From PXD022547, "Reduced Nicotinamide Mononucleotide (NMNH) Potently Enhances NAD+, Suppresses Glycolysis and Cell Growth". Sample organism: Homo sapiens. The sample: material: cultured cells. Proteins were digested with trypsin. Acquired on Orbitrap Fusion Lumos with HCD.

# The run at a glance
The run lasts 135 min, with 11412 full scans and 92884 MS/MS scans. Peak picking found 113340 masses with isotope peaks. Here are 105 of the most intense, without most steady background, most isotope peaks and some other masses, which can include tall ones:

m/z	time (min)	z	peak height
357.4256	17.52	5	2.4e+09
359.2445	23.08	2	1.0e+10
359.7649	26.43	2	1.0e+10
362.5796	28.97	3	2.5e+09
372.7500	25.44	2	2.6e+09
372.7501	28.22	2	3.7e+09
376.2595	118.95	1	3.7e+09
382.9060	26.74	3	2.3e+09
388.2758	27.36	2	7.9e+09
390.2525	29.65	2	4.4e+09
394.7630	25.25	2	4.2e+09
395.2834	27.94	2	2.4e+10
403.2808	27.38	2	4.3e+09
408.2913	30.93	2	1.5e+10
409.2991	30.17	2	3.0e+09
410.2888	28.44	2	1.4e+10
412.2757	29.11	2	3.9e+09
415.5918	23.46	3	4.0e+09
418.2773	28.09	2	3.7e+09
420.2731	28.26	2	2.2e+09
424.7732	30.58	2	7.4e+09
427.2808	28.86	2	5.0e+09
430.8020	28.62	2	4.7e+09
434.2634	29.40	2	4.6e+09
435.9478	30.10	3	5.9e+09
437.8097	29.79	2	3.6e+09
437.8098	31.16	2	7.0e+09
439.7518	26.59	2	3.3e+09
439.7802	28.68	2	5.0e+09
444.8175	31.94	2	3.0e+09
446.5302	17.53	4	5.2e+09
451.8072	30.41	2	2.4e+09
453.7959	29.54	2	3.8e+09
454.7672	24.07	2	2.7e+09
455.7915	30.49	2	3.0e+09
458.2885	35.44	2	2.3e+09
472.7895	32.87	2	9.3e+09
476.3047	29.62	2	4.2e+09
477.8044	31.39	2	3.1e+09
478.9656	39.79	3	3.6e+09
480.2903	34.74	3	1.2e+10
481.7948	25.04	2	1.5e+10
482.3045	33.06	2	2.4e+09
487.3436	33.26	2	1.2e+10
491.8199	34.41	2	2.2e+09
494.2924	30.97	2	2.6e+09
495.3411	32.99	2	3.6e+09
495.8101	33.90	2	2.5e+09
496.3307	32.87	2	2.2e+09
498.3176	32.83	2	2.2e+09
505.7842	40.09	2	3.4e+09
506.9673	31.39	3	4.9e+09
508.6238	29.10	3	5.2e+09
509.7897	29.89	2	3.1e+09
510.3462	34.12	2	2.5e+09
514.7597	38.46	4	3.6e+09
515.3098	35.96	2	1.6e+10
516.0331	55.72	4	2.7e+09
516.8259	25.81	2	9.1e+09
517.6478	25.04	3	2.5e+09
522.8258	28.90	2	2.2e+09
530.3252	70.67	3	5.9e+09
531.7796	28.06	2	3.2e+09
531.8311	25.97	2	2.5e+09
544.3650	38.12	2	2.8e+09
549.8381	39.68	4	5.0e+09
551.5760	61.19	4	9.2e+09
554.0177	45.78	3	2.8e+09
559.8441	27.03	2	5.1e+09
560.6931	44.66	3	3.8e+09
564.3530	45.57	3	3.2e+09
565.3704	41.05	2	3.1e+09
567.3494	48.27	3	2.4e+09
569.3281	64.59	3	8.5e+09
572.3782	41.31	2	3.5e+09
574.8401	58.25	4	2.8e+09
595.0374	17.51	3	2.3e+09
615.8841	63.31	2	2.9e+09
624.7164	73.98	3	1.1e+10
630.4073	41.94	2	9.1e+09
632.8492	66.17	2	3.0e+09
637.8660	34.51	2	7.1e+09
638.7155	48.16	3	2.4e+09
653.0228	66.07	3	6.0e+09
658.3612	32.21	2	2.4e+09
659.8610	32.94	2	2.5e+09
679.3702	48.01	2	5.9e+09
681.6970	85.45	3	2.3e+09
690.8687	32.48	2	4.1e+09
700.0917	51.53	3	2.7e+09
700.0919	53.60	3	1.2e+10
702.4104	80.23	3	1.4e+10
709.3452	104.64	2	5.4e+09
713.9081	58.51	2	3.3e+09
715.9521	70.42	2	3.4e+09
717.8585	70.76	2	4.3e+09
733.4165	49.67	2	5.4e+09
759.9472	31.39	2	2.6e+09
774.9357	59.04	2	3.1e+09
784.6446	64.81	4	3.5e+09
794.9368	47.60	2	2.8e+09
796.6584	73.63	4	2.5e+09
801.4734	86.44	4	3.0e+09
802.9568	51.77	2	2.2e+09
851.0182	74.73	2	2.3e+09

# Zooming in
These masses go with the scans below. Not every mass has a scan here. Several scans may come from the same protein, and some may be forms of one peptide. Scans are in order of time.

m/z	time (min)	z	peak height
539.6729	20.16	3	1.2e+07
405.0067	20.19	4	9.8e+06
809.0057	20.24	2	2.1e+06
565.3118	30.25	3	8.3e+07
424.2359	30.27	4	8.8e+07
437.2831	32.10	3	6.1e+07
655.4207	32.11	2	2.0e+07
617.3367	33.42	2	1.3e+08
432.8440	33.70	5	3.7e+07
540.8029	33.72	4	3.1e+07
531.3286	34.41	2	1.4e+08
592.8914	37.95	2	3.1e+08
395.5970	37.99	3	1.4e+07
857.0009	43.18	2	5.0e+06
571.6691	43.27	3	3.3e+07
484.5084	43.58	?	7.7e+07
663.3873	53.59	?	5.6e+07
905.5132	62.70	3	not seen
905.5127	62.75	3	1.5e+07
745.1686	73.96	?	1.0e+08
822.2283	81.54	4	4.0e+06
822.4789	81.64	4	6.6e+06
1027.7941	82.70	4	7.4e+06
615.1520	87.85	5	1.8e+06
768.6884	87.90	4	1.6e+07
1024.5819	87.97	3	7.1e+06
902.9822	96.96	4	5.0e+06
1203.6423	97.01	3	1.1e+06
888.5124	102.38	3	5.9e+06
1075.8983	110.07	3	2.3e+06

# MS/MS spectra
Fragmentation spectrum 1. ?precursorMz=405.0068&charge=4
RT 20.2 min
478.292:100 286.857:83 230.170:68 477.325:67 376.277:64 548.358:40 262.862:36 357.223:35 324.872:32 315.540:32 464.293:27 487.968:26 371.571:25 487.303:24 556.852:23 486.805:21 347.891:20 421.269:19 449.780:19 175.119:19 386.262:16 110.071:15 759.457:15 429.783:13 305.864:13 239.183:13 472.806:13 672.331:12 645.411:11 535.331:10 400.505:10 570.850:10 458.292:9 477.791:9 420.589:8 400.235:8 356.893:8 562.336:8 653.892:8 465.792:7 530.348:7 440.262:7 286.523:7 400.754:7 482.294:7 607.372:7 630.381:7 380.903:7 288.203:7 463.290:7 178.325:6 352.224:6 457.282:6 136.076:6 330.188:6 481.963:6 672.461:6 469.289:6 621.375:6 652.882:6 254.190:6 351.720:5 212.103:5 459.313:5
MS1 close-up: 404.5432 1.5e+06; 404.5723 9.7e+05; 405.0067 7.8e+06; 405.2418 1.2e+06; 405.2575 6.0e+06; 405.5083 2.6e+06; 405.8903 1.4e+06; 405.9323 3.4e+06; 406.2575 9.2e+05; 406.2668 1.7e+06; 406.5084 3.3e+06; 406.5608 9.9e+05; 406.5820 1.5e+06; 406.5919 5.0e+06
Possible peptides:
* [TMT6plex]-RK[TMT6plex]DGGPATK[TMT6plex], 0.99
Source protein: SWI/SNF complex subunit SMARCC1 (SMARCC1, Q92922)
Ions assigned: [(212.10, "int. GGP"), (230.17, "intact tag"), (286.86, "b(3)+++"), (305.86, "b(4)+++"), (324.87, "b(5)+++"), (351.72, "y(5)++"), (357.22, "b(6)+++"), (376.28, "y(1)+"), (380.90, "b(7)+++"), (400.51, "precursor-H2O++++"), (400.75, "precursor-NH3++++"), (421.27, "b(3)-NH3++"), (429.78, "b(3)++"), (449.78, "b(4)-NH3++"), (458.29, "b(4)++"), (459.31, "y(2)-H2O+"), (477.33, "y(2)+"), (478.29, "b(5)-NH3++"), (486.81, "b(5)++"), (487.30, "b(5)++ M+1"), (530.35, "y(3)-H2O+"), (535.33, "b(6)++"), (548.36, "y(3)+"), (562.34, "b(7)-NH3++"), (570.85, "b(7)++"), (607.37, "y(8)-H2O++"), (621.38, "b(8)++"), (645.41, "y(4)+"), (759.46, "y(6)+")]

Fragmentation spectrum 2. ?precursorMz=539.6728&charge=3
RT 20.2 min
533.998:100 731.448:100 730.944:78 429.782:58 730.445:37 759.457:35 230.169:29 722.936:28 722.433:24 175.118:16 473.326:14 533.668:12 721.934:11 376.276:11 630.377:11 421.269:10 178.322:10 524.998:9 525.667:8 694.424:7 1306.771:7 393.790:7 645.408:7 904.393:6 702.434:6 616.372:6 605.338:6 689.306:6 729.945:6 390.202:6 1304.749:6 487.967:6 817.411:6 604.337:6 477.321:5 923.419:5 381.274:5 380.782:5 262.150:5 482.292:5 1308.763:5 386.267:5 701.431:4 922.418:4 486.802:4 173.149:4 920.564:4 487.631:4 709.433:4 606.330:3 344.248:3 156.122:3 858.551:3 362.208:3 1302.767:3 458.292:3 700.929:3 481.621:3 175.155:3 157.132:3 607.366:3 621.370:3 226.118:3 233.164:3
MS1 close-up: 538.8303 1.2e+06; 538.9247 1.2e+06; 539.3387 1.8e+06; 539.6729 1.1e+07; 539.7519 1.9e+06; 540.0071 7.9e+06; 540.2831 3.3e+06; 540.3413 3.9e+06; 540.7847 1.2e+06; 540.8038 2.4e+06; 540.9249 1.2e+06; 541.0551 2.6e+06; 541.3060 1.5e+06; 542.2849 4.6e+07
Same neutral mass as scan 1, in a different charge state and at about the same time. The peaks in common include scan 1's b(3)++, b(4)++, b(5)++, b(8)++, y(1)+, y(2)+, y(4)+ and y(6)+.
Possible peptides:
* [TMT6plex]-RK[TMT6plex]DGGPATK[TMT6plex], 0.99
Source protein: SWI/SNF complex subunit SMARCC1 (SMARCC1, Q92922)
Ions assigned: [(226.12, "int. GPA"), (230.17, "intact tag"), (376.28, "y(1)+"), (386.27, "b(1)+"), (421.27, "b(3)-NH3++"), (429.78, "b(3)++"), (458.29, "b(4)++"), (477.32, "y(2)+"), (486.80, "b(5)++"), (533.67, "precursor-H2O+++"), (534.00, "precursor-NH3+++"), (607.37, "y(8)-H2O++"), (616.37, "y(8)++"), (621.37, "b(8)++"), (645.41, "y(4)+"), (702.43, "y(5)+"), (759.46, "y(6)+"), (858.55, "b(3)+")]

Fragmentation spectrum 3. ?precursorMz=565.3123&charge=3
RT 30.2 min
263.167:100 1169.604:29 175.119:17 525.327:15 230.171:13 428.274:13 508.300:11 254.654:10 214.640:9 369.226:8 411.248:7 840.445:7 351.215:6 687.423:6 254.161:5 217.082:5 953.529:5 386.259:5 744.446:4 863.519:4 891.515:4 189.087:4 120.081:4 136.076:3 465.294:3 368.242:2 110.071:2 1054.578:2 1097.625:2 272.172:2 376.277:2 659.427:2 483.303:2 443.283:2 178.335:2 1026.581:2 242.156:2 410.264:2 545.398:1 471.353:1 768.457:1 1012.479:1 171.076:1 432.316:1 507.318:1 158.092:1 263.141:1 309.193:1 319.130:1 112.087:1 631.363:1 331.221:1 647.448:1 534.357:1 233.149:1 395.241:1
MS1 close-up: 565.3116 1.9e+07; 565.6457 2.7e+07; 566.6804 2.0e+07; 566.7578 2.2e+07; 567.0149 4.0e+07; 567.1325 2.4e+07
Possible peptides:
* SEIK[TMT6plex]GFYDPPRR, 0.99
Source protein: Heterogeneous nuclear ribonucleoprotein H3 (HNRNPH3, P31942)
Ions assigned: [(112.09, "imm(R-NH3)"), (120.08, "imm(F)"), (136.08, "imm(Y)"), (158.09, "y(1)-NH3+"), (175.12, "y(1)+"), (189.09, "a(2)+"), (214.64, "y(3)++"), (217.08, "b(2)+"), (230.17, "intact tag"), (254.16, "int. PR"), (254.65, "y(4)-NH3++"), (263.17, "y(4)++"), (331.22, "y(2)+"), (351.22, "int. PPR"), (410.26, "y(3)-H2O+"), (411.25, "y(3)-NH3+"), (428.27, "y(3)+"), (471.35, "int. IK[TMT6plex]"), (507.32, "y(4)-H2O+"), (508.30, "y(4)-NH3+"), (525.33, "y(4)+"), (659.43, "a(4)+"), (687.42, "b(4)+"), (744.45, "b(5)+"), (863.52, "a(6)+"), (891.52, "b(6)+"), (1026.58, "a(7)+"), (1054.58, "b(7)+"), (1169.60, "b(8)+")]

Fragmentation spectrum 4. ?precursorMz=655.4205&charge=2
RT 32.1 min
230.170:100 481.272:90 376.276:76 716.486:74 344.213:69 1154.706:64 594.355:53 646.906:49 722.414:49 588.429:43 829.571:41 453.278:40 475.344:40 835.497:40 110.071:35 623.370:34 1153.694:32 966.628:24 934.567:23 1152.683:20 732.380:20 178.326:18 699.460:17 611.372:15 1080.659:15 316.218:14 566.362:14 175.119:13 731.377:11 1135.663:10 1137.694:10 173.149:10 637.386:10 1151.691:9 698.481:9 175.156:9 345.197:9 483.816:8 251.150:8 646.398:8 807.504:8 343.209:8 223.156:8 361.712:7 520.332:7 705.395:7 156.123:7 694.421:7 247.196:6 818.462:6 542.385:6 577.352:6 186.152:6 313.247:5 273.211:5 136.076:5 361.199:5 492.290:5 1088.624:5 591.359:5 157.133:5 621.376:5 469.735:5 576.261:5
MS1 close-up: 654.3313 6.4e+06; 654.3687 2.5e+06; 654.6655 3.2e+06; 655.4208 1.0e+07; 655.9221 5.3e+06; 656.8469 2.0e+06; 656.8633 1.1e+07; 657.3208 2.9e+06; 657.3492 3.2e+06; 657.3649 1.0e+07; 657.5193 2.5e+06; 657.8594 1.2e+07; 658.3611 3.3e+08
Possible peptides:
* [TMT6plex]-NHIQLVK[TMT6plex], 0.99
Source protein: Diablo IAP-binding mitochondrial protein (DIABLO, Q9NR28)
Ions assigned: [(110.07, "imm(H)"), (223.16, "int. HI-CO"), (230.17, "intact tag"), (251.15, "int. HI"), (316.22, "a(1)+"), (344.21, "b(1)+"), (361.71, "b(4)++"), (376.28, "y(1)+"), (453.28, "a(2)+"), (475.34, "y(2)+"), (481.27, "b(2)+"), (483.82, "y(6)++"), (492.29, "int. HIQL"), (566.36, "a(3)+"), (588.43, "y(3)+"), (594.36, "b(3)+"), (646.91, "precursor-NH3++"), (694.42, "a(4)+"), (698.48, "y(4)-H2O+"), (699.46, "y(4)-NH3+"), (705.40, "b(4)-NH3+"), (716.49, "y(4)+"), (722.41, "b(4)+"), (807.50, "a(5)+"), (829.57, "y(5)+"), (835.50, "b(5)+"), (934.57, "b(6)+"), (966.63, "y(6)+")]

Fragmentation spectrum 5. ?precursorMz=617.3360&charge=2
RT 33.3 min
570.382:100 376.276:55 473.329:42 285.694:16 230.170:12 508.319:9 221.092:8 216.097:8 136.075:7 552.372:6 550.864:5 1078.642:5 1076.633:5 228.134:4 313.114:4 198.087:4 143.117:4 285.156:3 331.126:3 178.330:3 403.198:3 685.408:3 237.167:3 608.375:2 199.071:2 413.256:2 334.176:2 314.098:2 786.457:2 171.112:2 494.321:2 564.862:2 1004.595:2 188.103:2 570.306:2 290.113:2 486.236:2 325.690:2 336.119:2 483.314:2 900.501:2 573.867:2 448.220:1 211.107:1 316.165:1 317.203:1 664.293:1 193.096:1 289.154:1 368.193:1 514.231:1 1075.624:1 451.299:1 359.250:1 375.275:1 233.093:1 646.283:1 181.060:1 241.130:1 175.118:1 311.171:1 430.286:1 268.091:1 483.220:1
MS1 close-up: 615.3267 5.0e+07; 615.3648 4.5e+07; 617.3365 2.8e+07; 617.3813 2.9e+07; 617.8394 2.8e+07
Possible peptides:
* YGINTDPPK[TMT6plex], 0.99
Source protein: Splicing factor 3B subunit 6 (SF3B6, Q9Y3B4)
Ions assigned: [(136.08, "imm(Y)"), (143.12, "int. GI-CO"), (171.11, "int. GI"), (188.10, "int. NT-CO"), (193.10, "a(2)+"), (198.09, "int. NT-H2O"), (216.10, "int. NT"), (221.09, "b(2)+"), (228.13, "int. IN"), (230.17, "intact tag"), (285.16, "int. GIN"), (313.11, "int. NTD-H2O"), (316.17, "b(3)-H2O+"), (331.13, "int. NTD"), (334.18, "b(3)+"), (359.25, "y(1)-NH3+"), (376.28, "y(1)+"), (448.22, "b(4)+"), (473.33, "y(2)+"), (552.37, "y(3)-H2O+"), (570.38, "y(3)+"), (646.28, "b(6)-H2O+"), (664.29, "b(6)+"), (685.41, "y(4)+"), (786.46, "y(5)+"), (900.50, "y(6)+")]

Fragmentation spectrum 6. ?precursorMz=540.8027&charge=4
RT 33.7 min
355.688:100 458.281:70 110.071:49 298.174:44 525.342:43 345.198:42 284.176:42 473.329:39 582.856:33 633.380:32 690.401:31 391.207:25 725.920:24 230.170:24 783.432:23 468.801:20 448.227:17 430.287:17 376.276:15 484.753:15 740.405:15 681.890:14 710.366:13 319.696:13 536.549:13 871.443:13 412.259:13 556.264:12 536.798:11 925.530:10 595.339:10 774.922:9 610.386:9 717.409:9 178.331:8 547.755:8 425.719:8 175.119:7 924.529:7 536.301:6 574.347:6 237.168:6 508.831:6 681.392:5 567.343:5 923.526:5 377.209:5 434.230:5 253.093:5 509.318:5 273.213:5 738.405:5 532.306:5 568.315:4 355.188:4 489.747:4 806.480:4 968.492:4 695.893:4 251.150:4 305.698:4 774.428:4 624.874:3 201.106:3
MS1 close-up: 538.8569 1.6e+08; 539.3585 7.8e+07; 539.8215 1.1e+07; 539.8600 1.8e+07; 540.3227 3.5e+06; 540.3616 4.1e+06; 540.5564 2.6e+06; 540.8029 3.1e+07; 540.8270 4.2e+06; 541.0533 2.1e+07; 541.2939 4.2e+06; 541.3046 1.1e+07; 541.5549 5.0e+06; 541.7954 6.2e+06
Possible peptides:
* [TMT6plex]-DLHDANTDLIGRHPK[TMT6plex], 0.99
Source protein: Monocarboxylate transporter 1 (SLC16A1, P53985)
Ions assigned: [(110.07, "imm(H)"), (230.17, "intact tag"), (237.17, "y(2)++"), (251.15, "int. LH"), (253.09, "int. HD"), (298.17, "b(3)++"), (305.70, "y(3)++"), (345.20, "b(1)+"), (355.69, "b(4)++"), (376.28, "y(1)+"), (391.21, "b(5)++"), (412.26, "y(5)++"), (430.29, "a(2)+"), (448.23, "b(6)++"), (458.28, "b(2)+"), (468.80, "y(6)++"), (473.33, "y(2)+"), (489.75, "b(7)-H2O++"), (525.34, "y(7)++"), (536.30, "precursor-H2O++++"), (536.55, "precursor-NH3++++"), (536.80, "precursor-NH3++++ M+1"), (547.76, "b(8)-NH3++"), (556.26, "b(8)++"), (567.34, "a(3)+"), (568.32, "y(13)+++"), (574.35, "y(8)-NH3++"), (582.86, "y(8)++"), (595.34, "b(3)+"), (610.39, "y(3)+"), (633.38, "y(9)++"), (681.39, "y(10)-H2O++"), (681.89, "y(10)-NH3++"), (690.40, "y(10)++"), (710.37, "b(4)+"), (717.41, "y(11)-NH3++"), (725.92, "y(11)++"), (774.43, "y(12)-H2O++"), (774.92, "y(12)-NH3++"), (783.43, "y(12)++"), (806.48, "y(5)-NH3+")]

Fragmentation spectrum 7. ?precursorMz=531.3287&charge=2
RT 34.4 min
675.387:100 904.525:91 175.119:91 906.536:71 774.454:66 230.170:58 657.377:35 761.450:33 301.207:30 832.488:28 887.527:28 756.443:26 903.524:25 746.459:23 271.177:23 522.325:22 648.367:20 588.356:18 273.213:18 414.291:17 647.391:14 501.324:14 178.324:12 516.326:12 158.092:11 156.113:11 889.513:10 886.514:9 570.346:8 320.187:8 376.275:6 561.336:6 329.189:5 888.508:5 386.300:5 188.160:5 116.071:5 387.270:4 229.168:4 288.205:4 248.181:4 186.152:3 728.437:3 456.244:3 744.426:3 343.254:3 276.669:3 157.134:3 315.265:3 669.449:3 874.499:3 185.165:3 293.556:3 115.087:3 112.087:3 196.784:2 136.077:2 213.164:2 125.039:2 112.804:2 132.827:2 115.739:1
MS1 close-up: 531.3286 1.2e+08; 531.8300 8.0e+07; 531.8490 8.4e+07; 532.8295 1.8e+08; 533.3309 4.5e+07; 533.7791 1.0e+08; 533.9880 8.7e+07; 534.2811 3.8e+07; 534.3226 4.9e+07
Possible peptides:
* [TMT6plex]-ALSSSVIR, 0.99
Source protein: Neuroguidin (NGDN, Q8NEJ9)
Ions assigned: [(112.09, "imm(R-NH3)"), (158.09, "y(1)-NH3+"), (175.12, "y(1)+"), (230.17, "intact tag"), (271.18, "y(2)-NH3+"), (273.21, "a(1)+"), (288.21, "y(2)+"), (301.21, "b(1)+"), (386.30, "a(2)+"), (387.27, "y(3)+"), (414.29, "b(2)+"), (501.32, "b(3)+"), (522.33, "precursor-H2O++"), (561.34, "y(5)+"), (570.35, "b(4)-H2O+"), (588.36, "b(4)+"), (647.39, "a(5)+"), (648.37, "y(6)+"), (657.38, "b(5)-H2O+"), (675.39, "b(5)+"), (744.43, "y(7)-NH3+"), (746.46, "a(6)+"), (756.44, "b(6)-H2O+"), (761.45, "y(7)+"), (774.45, "b(6)+")]

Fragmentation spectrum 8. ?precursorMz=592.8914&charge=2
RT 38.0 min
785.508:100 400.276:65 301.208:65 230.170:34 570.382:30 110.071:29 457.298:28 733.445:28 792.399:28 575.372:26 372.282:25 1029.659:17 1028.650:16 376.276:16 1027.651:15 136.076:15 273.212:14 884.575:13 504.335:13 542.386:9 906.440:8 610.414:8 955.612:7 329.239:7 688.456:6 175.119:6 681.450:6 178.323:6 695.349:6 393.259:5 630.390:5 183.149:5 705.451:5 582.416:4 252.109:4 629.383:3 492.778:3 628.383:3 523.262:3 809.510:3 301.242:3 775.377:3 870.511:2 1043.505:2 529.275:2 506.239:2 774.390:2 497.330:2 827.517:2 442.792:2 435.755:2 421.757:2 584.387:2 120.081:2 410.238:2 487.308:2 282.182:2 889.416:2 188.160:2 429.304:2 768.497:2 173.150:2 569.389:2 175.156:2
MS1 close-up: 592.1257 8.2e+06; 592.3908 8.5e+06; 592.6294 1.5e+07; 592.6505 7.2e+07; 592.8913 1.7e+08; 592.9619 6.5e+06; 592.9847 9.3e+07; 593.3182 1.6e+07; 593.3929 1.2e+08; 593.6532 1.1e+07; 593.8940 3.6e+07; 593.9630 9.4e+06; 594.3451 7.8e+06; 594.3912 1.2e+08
Possible peptides:
* [TMT6plex]-AVPIAQK[TMT6plex], 0.99
Source protein: Diablo IAP-binding mitochondrial protein (DIABLO, Q9NR28)
Ions assigned: [(230.17, "intact tag"), (273.21, "a(1)+"), (282.18, "int. PIA"), (301.21, "b(1)+"), (372.28, "a(2)+"), (376.28, "y(1)+"), (393.26, "y(5)++"), (400.28, "b(2)+"), (410.24, "int. PIAQ"), (442.79, "y(6)++"), (487.31, "y(2)-NH3+"), (497.33, "b(3)+"), (504.34, "y(2)+"), (575.37, "y(3)+"), (582.42, "a(4)+"), (610.41, "b(4)+"), (681.45, "b(5)+"), (688.46, "y(4)+"), (785.51, "y(5)+"), (809.51, "b(6)+"), (884.58, "y(6)+")]

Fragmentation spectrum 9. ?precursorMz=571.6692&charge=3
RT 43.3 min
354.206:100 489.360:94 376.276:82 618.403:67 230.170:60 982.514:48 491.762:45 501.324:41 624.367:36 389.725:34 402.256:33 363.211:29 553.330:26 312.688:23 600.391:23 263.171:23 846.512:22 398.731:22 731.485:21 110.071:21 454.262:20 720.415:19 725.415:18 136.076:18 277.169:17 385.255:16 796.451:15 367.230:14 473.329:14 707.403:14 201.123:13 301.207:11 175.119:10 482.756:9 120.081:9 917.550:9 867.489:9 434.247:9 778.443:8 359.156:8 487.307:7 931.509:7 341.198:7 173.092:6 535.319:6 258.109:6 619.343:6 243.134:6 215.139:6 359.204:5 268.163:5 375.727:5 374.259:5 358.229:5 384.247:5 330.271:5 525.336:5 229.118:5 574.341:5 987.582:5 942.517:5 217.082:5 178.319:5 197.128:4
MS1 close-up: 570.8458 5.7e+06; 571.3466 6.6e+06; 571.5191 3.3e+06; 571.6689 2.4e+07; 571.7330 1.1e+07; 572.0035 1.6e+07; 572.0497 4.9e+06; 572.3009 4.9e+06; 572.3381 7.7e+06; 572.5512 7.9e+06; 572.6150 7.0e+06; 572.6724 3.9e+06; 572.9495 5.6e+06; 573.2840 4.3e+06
Possible peptides:
* [TMT6plex]-HSVATAADLELK[TMT6plex], 0.99
Source protein: Proteasome adapter and scaffold protein ECM29 (ECPAS, Q5VYK3)
Ions assigned: [(110.07, "imm(H)"), (173.09, "int. AT"), (201.12, "int. DL-CO"), (215.14, "int. LE-CO"), (229.12, "int. DL"), (230.17, "intact tag"), (243.13, "int. LE"), (258.11, "int. AAD"), (268.16, "b(3)-H2O++"), (277.17, "b(3)++"), (312.69, "b(4)++"), (354.21, "b(5)-H2O++"), (359.16, "int. TAAD"), (363.21, "b(5)++"), (367.23, "b(1)+"), (376.28, "y(1)+"), (389.73, "b(6)-H2O++"), (398.73, "b(6)++"), (434.25, "b(7)++"), (454.26, "b(2)+"), (482.76, "b(8)-H2O++"), (489.36, "y(2)+"), (491.76, "b(8)++"), (525.34, "a(3)+"), (535.32, "b(3)-H2O+"), (553.33, "b(3)+"), (600.39, "y(3)-H2O+"), (618.40, "y(3)+"), (624.37, "b(4)+"), (707.40, "b(5)-H2O+"), (725.42, "b(5)+"), (731.49, "y(4)+"), (778.44, "b(6)-H2O+"), (796.45, "b(6)+"), (846.51, "y(5)+"), (867.49, "b(7)+"), (917.55, "y(6)+"), (982.51, "b(8)+")]

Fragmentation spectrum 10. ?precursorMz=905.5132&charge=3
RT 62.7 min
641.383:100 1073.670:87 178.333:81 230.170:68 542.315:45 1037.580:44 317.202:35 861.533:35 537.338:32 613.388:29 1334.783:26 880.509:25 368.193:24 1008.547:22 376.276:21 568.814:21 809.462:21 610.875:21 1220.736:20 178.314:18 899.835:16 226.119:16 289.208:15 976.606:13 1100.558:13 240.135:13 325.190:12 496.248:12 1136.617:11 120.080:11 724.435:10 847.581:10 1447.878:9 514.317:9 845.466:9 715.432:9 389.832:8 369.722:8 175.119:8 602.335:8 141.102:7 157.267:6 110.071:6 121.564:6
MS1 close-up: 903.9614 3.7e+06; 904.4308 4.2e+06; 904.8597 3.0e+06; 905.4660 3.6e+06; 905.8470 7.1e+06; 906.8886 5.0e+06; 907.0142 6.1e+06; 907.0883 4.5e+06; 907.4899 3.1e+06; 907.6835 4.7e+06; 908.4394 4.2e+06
Possible peptides:
* [TMT6plex]-SPQVPAAQQMLNFPEK[TMT6plex]NK[TMT6plex], 0.99
Source protein: SWI/SNF complex subunit SMARCC1 (SMARCC1, Q92922)
Ions assigned: [(120.08, "imm(F)"), (226.12, "int. PQ"), (230.17, "intact tag"), (240.14, "int. PAA"), (289.21, "a(1)+"), (317.20, "b(1)+"), (368.19, "int. PAAQ"), (376.28, "y(1)+"), (496.25, "int. PAAQQ"), (514.32, "a(3)+"), (537.34, "y(5)++"), (542.32, "b(3)+"), (610.88, "y(6)++"), (613.39, "a(4)+"), (641.38, "b(4)+"), (715.43, "y(8)-H2O++"), (724.44, "y(8)++"), (809.46, "b(6)+"), (845.47, "y(10)-NH3++"), (847.58, "y(3)+"), (880.51, "b(7)+"), (899.84, "precursor-NH3+++"), (976.61, "y(4)+"), (1037.58, "y(14)++"), (1073.67, "y(5)+"), (1136.62, "b(9)+"), (1220.74, "y(6)+"), (1334.78, "y(7)+"), (1447.88, "y(8)+")]

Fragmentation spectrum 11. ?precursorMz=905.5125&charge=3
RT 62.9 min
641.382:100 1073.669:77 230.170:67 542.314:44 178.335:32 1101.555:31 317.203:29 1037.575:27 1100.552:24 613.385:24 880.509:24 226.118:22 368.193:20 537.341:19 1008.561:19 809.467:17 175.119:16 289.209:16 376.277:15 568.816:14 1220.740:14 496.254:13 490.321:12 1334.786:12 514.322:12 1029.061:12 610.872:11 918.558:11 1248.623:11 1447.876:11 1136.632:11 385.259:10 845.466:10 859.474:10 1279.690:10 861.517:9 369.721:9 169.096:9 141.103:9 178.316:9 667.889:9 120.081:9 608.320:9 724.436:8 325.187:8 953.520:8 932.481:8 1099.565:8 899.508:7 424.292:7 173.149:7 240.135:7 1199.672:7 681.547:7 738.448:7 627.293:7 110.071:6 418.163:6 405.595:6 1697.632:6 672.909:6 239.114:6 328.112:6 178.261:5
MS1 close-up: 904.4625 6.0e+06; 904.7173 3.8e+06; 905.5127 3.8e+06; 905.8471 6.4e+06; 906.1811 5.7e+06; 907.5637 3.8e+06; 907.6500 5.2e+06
The same precursor as scan 10 and at about the same time. Shared peaks include scan 10's y(5)+, y(5)++, y(6)+, y(6)++, y(7)+, y(8)+, y(8)++ and y(14)++.
Possible peptides:
* [TMT6plex]-SPQVPAAQQMLNFPEK[TMT6plex]NK[TMT6plex], 0.99
Source protein: SWI/SNF complex subunit SMARCC1 (SMARCC1, Q92922)
Ions assigned: [(120.08, "imm(F)"), (141.10, "int. PA-CO"), (169.10, "int. PA"), (226.12, "int. PQ"), (230.17, "intact tag"), (240.14, "int. PAA"), (289.21, "a(1)+"), (317.20, "b(1)+"), (325.19, "int. PQV"), (368.19, "int. PAAQ"), (376.28, "y(1)+"), (424.29, "y(3)++"), (490.32, "y(2)+"), (496.25, "int. PAAQQ"), (514.32, "a(3)+"), (537.34, "y(5)++"), (542.31, "b(3)+"), (610.87, "y(6)++"), (613.39, "a(4)+"), (627.29, "int. PAAQQM"), (641.38, "b(4)+"), (667.89, "y(7)++"), (724.44, "y(8)++"), (738.45, "b(5)+"), (809.47, "b(6)+"), (845.47, "y(10)-NH3++"), (880.51, "b(7)+"), (899.51, "precursor-H2O+++"), (953.52, "y(12)++"), (1008.56, "b(8)+"), (1029.06, "y(14)-NH3++"), (1037.58, "y(14)++"), (1073.67, "y(5)+"), (1136.63, "b(9)+"), (1199.67, "y(17)++"), (1220.74, "y(6)+"), (1334.79, "y(7)+"), (1447.88, "y(8)+")]

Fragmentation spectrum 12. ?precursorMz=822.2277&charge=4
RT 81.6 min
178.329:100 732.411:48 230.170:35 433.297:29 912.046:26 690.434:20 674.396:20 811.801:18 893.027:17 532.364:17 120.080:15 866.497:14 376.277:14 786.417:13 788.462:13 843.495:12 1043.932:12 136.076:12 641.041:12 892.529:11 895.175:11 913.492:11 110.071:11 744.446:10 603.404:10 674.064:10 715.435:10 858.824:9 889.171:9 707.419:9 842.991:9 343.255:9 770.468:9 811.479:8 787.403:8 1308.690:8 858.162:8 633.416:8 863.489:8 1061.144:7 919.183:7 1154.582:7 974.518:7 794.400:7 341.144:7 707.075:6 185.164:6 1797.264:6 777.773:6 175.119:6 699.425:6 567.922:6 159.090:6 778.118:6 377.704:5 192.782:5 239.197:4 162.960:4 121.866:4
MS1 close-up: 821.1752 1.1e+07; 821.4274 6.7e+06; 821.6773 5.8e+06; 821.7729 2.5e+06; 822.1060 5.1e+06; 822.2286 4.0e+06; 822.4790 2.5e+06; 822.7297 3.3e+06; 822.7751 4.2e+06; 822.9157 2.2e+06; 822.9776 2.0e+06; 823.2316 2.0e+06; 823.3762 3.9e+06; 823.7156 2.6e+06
Possible peptides:
* [TMT6plex]-LINEYK[TMT6plex]EDPK[TMT6plex]LLSMAYSAVGK[TMT6plex], 0.99
Source protein: Proteasome adapter and scaffold protein ECM29 (ECPAS, Q5VYK3)
Ions assigned: [(136.08, "imm(Y)"), (230.17, "intact tag"), (343.26, "b(1)+"), (376.28, "y(1)+"), (433.30, "y(2)+"), (532.36, "y(3)+"), (603.40, "y(4)+"), (690.43, "y(5)+"), (699.43, "b(4)+"), (715.44, "b(12)+++"), (732.41, "b(8)++"), (744.45, "b(13)+++"), (811.80, "b(15)+++"), (895.18, "b(17)+++"), (912.05, "y(13)++")]

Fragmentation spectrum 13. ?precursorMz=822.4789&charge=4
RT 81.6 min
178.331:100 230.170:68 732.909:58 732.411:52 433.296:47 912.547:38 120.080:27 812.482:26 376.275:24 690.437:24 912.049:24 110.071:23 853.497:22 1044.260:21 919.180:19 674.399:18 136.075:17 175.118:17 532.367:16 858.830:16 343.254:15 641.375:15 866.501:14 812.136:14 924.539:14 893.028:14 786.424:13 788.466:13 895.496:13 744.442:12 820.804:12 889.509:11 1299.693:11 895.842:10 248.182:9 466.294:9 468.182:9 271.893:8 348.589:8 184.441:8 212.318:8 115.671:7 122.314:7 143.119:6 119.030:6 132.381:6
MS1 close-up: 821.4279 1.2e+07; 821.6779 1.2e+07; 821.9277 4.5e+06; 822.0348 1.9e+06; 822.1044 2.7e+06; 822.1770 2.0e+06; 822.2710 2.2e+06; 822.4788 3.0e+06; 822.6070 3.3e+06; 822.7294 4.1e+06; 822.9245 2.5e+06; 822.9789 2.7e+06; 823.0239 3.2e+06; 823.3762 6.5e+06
Possible peptides:
* [TMT6plex]-LINEYK[TMT6plex]EDPK[TMT6plex]LLSMAYSAVGK[TMT6plex] with an M+1 precursor, 0.90
Source protein: Proteasome adapter and scaffold protein ECM29 (ECPAS, Q5VYK3)
Ions assigned: [(136.08, "imm(Y)"), (230.17, "intact tag"), (343.25, "b(1)+"), (376.28, "y(1)+"), (433.30, "y(2)+"), (532.37, "y(3)+"), (690.44, "y(5)+"), (732.41, "b(8)++"), (732.91, "b(8)++ M+1"), (744.44, "b(13)+++"), (853.50, "y(6)+"), (912.05, "y(13)++"), (912.55, "y(13)++ M+1"), (924.54, "y(7)+")]

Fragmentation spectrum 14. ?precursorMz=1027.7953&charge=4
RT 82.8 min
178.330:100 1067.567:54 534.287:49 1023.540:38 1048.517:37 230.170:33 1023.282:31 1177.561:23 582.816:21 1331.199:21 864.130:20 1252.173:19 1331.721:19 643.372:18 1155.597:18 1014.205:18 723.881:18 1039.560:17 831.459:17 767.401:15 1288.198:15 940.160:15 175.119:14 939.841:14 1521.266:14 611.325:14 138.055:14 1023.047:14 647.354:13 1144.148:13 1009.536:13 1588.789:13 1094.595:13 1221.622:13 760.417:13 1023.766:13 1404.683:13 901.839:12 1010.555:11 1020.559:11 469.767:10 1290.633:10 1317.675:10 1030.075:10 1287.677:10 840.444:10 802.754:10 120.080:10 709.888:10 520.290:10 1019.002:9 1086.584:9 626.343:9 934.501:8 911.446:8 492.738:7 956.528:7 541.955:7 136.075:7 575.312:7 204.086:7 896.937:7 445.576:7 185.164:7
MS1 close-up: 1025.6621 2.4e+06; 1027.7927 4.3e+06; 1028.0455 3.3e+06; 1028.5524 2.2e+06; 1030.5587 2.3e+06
Possible peptides:
* [TMT6plex]-REQPPTEPGPQSASEVEK[TMT6plex]IALNLEGC[Carbamidomethyl]ALSQGSLR with an M+1 precursor, 0.99
Source protein: Opioid growth factor receptor (OGFR, Q9NZT2)
Ions assigned: [(175.12, "y(1)+"), (230.17, "intact tag"), (469.77, "b(6)++"), (534.29, "b(7)++"), (582.82, "b(8)++"), (611.33, "b(9)++"), (626.34, "b(3)-NH3+"), (643.37, "b(3)+"), (647.35, "y(6)+"), (723.88, "b(11)++"), (760.42, "y(7)+"), (767.40, "b(12)++"), (802.75, "b(18)+++"), (831.46, "y(8)+"), (840.44, "b(19)+++"), (864.13, "b(20)+++"), (901.84, "b(21)+++"), (939.84, "b(22)+++"), (1014.21, "y(27)+++"), (1020.56, "b(24)+++"), (1023.05, "precursor-H2O++++"), (1023.28, "precursor-NH3++++"), (1023.54, "precursor-NH3++++ M+1"), (1030.08, "y(17)++"), (1039.56, "b(25)+++"), (1048.52, "y(10)+"), (1067.57, "b(7)+"), (1094.60, "y(18)++"), (1144.15, "y(19)++"), (1155.60, "y(31)+++"), (1177.56, "y(11)+"), (1221.62, "b(9)+"), (1252.17, "y(21)++"), (1287.68, "y(22)++"), (1290.63, "y(12)+"), (1331.20, "y(23)++"), (1404.68, "y(13)+"), (1588.79, "y(15)+")]

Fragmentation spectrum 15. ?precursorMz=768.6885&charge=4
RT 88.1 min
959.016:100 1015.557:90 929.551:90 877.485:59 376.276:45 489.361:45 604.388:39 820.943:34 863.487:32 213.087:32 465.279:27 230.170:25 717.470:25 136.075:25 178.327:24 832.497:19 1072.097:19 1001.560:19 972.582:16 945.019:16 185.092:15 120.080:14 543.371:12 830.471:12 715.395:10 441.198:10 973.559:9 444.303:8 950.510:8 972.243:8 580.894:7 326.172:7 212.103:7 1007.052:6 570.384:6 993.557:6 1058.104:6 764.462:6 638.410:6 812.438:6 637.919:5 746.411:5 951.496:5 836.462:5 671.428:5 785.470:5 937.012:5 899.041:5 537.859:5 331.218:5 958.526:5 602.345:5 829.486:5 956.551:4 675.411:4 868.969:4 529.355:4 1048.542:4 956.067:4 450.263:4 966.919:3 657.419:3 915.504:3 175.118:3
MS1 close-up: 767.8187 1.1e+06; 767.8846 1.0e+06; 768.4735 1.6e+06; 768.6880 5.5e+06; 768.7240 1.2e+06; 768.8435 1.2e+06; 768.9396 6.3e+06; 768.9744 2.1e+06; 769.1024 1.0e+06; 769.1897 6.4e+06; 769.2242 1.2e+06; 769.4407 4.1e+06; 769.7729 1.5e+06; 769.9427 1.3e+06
Possible peptides:
* [TMT6plex]-TLVQNNC[Carbamidomethyl]LTRPNIYLIPDIDLK[TMT6plex], 0.99
Source protein: SWI/SNF complex subunit SMARCC1 (SMARCC1, Q92922)
Ions assigned: [(136.08, "imm(Y)"), (185.09, "int. PD-CO"), (212.10, "int. PN"), (213.09, "int. PD"), (230.17, "intact tag"), (326.17, "int. IPD"), (331.22, "b(1)+"), (376.28, "y(1)+"), (441.20, "int. PDID"), (444.30, "b(2)+"), (465.28, "y(6)++"), (489.36, "y(2)+"), (543.37, "b(3)+"), (604.39, "y(3)+"), (671.43, "b(4)+"), (715.40, "b(10)++"), (717.47, "y(4)+"), (785.47, "b(5)+"), (820.94, "b(12)++"), (832.50, "y(5)+"), (868.97, "b(13)-NH3++"), (877.49, "b(13)++"), (929.55, "y(6)+"), (950.51, "b(14)-NH3++"), (959.02, "b(14)++"), (1007.05, "b(15)-NH3++"), (1015.56, "b(15)++"), (1072.10, "b(16)++")]

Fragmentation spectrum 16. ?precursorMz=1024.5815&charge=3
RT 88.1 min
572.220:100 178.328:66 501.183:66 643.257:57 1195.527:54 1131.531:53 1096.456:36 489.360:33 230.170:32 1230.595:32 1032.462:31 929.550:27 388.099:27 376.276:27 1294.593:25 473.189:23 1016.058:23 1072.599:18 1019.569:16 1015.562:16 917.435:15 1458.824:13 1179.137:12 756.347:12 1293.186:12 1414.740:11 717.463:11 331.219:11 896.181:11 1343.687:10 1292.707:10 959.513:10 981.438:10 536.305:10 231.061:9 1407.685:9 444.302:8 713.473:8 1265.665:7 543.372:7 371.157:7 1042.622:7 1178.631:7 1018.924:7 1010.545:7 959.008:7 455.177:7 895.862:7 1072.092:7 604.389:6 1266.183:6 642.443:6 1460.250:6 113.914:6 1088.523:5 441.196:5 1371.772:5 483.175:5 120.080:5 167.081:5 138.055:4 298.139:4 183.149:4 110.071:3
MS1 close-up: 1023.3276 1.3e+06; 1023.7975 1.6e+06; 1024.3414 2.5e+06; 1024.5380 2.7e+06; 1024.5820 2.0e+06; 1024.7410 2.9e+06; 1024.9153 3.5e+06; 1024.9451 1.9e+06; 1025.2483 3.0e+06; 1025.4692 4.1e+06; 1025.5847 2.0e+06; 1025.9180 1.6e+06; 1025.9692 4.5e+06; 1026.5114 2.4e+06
The same neutral mass as scan 15, at another charge and at about the same time. Shared peaks include that scan's b(14)++, b(15)++, b(16)++, y(1)+, y(2)+, y(3)+, y(4)+ and y(6)+.
Possible peptides:
* [TMT6plex]-TLVQNNC[Carbamidomethyl]LTRPNIYLIPDIDLK[TMT6plex], 0.90
Source protein: SWI/SNF complex subunit SMARCC1 (SMARCC1, Q92922)
Ions assigned: [(230.17, "intact tag"), (331.22, "b(1)+"), (376.28, "y(1)+"), (444.30, "b(2)+"), (489.36, "y(2)+"), (543.37, "b(3)+"), (604.39, "y(3)+"), (717.46, "y(4)+"), (929.55, "y(6)+"), (959.01, "b(14)++"), (959.51, "b(14)++ M+1"), (1015.56, "b(15)++"), (1016.06, "b(15)++ M+1"), (1018.92, "precursor-NH3+++"), (1042.62, "y(7)+"), (1072.09, "b(16)++")]

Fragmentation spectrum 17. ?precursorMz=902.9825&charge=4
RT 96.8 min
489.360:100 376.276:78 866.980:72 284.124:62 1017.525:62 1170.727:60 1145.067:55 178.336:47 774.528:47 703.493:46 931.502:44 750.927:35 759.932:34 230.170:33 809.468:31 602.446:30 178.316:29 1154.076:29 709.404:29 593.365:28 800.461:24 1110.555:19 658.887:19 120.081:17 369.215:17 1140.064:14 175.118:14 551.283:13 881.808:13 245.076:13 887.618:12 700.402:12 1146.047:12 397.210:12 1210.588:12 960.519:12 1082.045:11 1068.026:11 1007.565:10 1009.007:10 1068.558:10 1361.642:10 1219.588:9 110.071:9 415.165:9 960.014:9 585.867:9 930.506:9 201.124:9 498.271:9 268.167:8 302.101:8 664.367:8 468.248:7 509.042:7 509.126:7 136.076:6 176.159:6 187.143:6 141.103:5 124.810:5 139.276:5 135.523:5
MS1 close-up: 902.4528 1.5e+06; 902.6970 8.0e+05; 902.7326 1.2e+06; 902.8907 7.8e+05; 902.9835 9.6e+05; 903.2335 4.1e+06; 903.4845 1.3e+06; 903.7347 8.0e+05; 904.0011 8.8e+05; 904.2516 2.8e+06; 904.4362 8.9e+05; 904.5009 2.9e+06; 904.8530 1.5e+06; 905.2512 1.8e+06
Possible peptides:
* [TMT6plex]-LK[TMT6plex]LEQDMTTVDEGDEGSMPADIATLLK[TMT6plex] with an M+1 precursor, 0.99
Source protein: SWI/SNF-related matrix-associated actin-dependent regulator of chromatin subfamily A containing DEAD/H box 1 (SMARCAD1, Q9H4L7)
Ions assigned: [(201.12, "int. TV"), (230.17, "intact tag"), (245.08, "int. DE"), (284.12, "int. PAD"), (302.10, "int. DEG"), (376.28, "y(1)+"), (397.21, "int. PADI"), (415.17, "int. MPAD"), (468.25, "int. PADIA"), (489.36, "y(2)+"), (585.87, "y(9)++"), (593.37, "b(6)++"), (602.45, "y(3)+"), (658.89, "b(7)++"), (700.40, "b(8)-H2O++"), (703.49, "y(4)+"), (709.40, "b(8)++"), (750.93, "b(9)-H2O++"), (759.93, "b(9)++"), (774.53, "y(5)+"), (800.46, "b(10)-H2O++"), (809.47, "b(10)++"), (866.98, "b(11)++"), (887.62, "y(6)+"), (931.50, "b(12)++"), (960.01, "b(13)++"), (960.52, "b(13)++ M+1"), (1009.01, "b(14)-NH3++"), (1017.53, "b(14)++"), (1082.05, "b(15)++"), (1110.56, "b(16)++"), (1145.07, "b(17)-H2O++"), (1154.08, "b(17)++"), (1170.73, "y(9)+"), (1210.59, "b(18)-H2O++"), (1219.59, "b(18)++")]

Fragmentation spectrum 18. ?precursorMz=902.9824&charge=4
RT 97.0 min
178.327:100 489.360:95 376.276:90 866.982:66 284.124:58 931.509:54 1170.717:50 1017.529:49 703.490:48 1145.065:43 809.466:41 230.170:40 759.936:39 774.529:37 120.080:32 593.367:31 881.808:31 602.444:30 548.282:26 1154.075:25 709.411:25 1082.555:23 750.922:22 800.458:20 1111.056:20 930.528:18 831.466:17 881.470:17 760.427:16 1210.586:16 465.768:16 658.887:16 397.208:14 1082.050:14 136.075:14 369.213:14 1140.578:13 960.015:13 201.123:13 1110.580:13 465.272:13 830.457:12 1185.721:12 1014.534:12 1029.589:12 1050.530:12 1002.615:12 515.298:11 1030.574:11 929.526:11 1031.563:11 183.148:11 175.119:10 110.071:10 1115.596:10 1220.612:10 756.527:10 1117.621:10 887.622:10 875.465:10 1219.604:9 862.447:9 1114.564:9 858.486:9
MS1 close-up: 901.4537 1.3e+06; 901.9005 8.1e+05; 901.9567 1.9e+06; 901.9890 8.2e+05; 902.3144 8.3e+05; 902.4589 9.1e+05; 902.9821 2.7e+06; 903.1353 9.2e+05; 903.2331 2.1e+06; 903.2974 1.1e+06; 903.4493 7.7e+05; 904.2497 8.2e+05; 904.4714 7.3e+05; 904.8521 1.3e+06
Possible peptides:
* [TMT6plex]-LK[TMT6plex]LEQDMTTVDEGDEGSMPADIATLLK[TMT6plex] with an M+1 precursor, 0.99
Source protein: SWI/SNF-related matrix-associated actin-dependent regulator of chromatin subfamily A containing DEAD/H box 1 (SMARCAD1, Q9H4L7)
Ions assigned: [(201.12, "int. TV"), (230.17, "intact tag"), (284.12, "int. PAD"), (376.28, "y(1)+"), (397.21, "int. PADI"), (489.36, "y(2)+"), (593.37, "b(6)++"), (602.44, "y(3)+"), (658.89, "b(7)++"), (703.49, "y(4)+"), (709.41, "b(8)++"), (759.94, "b(9)++"), (774.53, "y(5)+"), (800.46, "b(10)-H2O++"), (809.47, "b(10)++"), (866.98, "b(11)++"), (887.62, "y(6)+"), (931.51, "b(12)++"), (960.02, "b(13)++"), (1017.53, "b(14)++"), (1082.05, "b(15)++"), (1082.56, "b(15)++ M+1"), (1145.07, "b(17)-H2O++"), (1154.08, "b(17)++"), (1185.72, "b(6)+"), (1210.59, "b(18)-H2O++"), (1219.60, "b(18)++")]

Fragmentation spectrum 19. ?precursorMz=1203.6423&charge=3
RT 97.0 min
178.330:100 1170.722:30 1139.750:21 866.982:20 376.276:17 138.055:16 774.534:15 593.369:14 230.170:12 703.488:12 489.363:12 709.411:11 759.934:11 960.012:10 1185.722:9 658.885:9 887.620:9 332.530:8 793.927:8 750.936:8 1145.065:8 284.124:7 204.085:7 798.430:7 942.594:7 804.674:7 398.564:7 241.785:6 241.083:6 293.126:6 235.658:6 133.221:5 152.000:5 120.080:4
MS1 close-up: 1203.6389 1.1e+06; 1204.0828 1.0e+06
Possible peptides:
* [TMT6plex]-LK[TMT6plex]LEQDMTTVDEGDEGSMPADIATLLK[TMT6plex] with an M+1 precursor, 0.90
Source protein: SWI/SNF-related matrix-associated actin-dependent regulator of chromatin subfamily A containing DEAD/H box 1 (SMARCAD1, Q9H4L7)
Ions assigned: [(230.17, "intact tag"), (284.12, "int. PAD"), (376.28, "y(1)+"), (489.36, "y(2)+"), (593.37, "b(6)++"), (658.89, "b(7)++"), (703.49, "y(4)+"), (709.41, "b(8)++"), (750.94, "b(9)-H2O++"), (759.93, "b(9)++"), (774.53, "y(5)+"), (866.98, "b(11)++"), (887.62, "y(6)+"), (960.01, "b(13)++"), (1145.07, "b(17)-H2O++"), (1170.72, "y(9)+"), (1185.72, "b(6)+")]

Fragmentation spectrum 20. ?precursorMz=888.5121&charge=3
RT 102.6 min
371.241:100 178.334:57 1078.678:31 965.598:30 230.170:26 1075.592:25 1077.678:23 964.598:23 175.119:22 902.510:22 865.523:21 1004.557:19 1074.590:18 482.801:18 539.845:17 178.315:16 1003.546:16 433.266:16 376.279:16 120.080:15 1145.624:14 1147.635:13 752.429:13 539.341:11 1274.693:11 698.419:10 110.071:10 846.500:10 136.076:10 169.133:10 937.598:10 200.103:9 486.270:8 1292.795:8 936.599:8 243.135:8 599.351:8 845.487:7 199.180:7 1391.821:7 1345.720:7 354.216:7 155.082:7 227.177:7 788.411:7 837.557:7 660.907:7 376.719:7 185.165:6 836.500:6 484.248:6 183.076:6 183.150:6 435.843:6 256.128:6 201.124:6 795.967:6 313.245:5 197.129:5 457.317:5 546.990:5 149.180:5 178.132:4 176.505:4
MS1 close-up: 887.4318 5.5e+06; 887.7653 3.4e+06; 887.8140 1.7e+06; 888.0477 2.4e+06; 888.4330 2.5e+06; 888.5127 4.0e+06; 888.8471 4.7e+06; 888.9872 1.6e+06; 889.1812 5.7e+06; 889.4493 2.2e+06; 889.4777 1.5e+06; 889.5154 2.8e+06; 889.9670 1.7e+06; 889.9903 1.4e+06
Possible peptides: unidentified

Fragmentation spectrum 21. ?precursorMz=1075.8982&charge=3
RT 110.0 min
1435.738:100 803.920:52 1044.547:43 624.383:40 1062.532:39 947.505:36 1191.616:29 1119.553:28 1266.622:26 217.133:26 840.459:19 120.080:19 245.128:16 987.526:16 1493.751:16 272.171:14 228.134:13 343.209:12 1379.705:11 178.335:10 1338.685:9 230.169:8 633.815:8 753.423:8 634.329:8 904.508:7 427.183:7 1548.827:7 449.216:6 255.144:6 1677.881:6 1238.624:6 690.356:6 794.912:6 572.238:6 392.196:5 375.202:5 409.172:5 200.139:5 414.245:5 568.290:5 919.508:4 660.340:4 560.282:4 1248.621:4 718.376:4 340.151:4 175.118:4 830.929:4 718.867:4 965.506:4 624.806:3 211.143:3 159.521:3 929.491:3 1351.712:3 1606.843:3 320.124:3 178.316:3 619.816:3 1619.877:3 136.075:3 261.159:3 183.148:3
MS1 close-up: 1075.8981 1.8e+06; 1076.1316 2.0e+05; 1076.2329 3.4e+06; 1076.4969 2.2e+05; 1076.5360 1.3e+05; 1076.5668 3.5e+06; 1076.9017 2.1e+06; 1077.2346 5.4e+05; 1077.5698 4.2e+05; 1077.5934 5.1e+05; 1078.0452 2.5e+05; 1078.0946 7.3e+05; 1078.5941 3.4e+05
Possible peptides: no reliable match

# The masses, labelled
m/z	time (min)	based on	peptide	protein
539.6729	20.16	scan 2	[TMT6plex]-RK[TMT6plex]DGGPATK[TMT6plex]	SMARCC1
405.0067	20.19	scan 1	[TMT6plex]-RK[TMT6plex]DGGPATK[TMT6plex]	SMARCC1
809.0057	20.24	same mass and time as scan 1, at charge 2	[TMT6plex]-RK[TMT6plex]DGGPATK[TMT6plex]	SMARCC1
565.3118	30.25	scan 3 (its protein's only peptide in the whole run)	SEIK[TMT6plex]GFYDPPRR	HNRNPH3 (rests on one peptide)
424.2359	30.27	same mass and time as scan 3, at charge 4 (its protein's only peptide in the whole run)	SEIK[TMT6plex]GFYDPPRR	HNRNPH3 (rests on one peptide)
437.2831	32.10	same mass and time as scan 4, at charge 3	[TMT6plex]-NHIQLVK[TMT6plex]	DIABLO
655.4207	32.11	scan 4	[TMT6plex]-NHIQLVK[TMT6plex]	DIABLO
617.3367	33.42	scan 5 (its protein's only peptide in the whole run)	YGINTDPPK[TMT6plex]	SF3B6 (rests on one peptide)
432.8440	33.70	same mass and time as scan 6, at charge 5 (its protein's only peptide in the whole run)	[TMT6plex]-DLHDANTDLIGRHPK[TMT6plex]	SLC16A1 (rests on one peptide)
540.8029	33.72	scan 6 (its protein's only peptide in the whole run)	[TMT6plex]-DLHDANTDLIGRHPK[TMT6plex]	SLC16A1 (rests on one peptide)
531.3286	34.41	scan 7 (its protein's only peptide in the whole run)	[TMT6plex]-ALSSSVIR	NGDN (rests on one peptide)
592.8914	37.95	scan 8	[TMT6plex]-AVPIAQK[TMT6plex]	DIABLO
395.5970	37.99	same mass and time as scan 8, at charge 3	[TMT6plex]-AVPIAQK[TMT6plex]	DIABLO
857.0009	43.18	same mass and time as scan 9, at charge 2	[TMT6plex]-HSVATAADLELK[TMT6plex]	ECPAS
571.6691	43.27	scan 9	[TMT6plex]-HSVATAADLELK[TMT6plex]	ECPAS
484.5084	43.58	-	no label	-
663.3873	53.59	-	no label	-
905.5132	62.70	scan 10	[TMT6plex]-SPQVPAAQQMLNFPEK[TMT6plex]NK[TMT6plex]	SMARCC1
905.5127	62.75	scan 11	[TMT6plex]-SPQVPAAQQMLNFPEK[TMT6plex]NK[TMT6plex]	SMARCC1
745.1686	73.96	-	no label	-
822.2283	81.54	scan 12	[TMT6plex]-LINEYK[TMT6plex]EDPK[TMT6plex]LLSMAYSAVGK[TMT6plex]	ECPAS
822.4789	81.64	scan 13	[TMT6plex]-LINEYK[TMT6plex]EDPK[TMT6plex]LLSMAYSAVGK[TMT6plex] with an M+1 precursor	ECPAS
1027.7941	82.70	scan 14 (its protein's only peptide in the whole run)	[TMT6plex]-REQPPTEPGPQSASEVEK[TMT6plex]IALNLEGC[Carbamidomethyl]ALSQGSLR with an M+1 precursor	OGFR (rests on one peptide)
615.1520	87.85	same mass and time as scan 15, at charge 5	[TMT6plex]-TLVQNNC[Carbamidomethyl]LTRPNIYLIPDIDLK[TMT6plex]	SMARCC1
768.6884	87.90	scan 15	[TMT6plex]-TLVQNNC[Carbamidomethyl]LTRPNIYLIPDIDLK[TMT6plex]	SMARCC1
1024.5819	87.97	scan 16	[TMT6plex]-TLVQNNC[Carbamidomethyl]LTRPNIYLIPDIDLK[TMT6plex]	SMARCC1
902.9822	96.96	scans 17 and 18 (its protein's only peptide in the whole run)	[TMT6plex]-LK[TMT6plex]LEQDMTTVDEGDEGSMPADIATLLK[TMT6plex] with an M+1 precursor	SMARCAD1 (rests on one peptide)
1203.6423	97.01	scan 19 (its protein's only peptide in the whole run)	[TMT6plex]-LK[TMT6plex]LEQDMTTVDEGDEGSMPADIATLLK[TMT6plex] with an M+1 precursor	SMARCAD1 (rests on one peptide)
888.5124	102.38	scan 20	no label	-
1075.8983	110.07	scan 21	no label	-

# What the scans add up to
- Scans 1, 2, 10, 11, 15 and 16: 3 peptides of SWI/SNF complex subunit SMARCC1 (SMARCC1, Q92922). These scans cover residues 33-41, 158-179 and 573-590 of its 1105 residues.
- Scans 4 and 8: 2 peptides of Diablo IAP-binding mitochondrial protein (DIABLO, Q9NR28). These scans cover residues 56-62 and 185-191 of its 239 residues.
- Scans 9, 12 and 13: 2 peptides of Proteasome adapter and scaffold protein ECM29 (ECPAS, Q5VYK3). These scans cover residues 274-285 and 405-425 of its 1845 residues.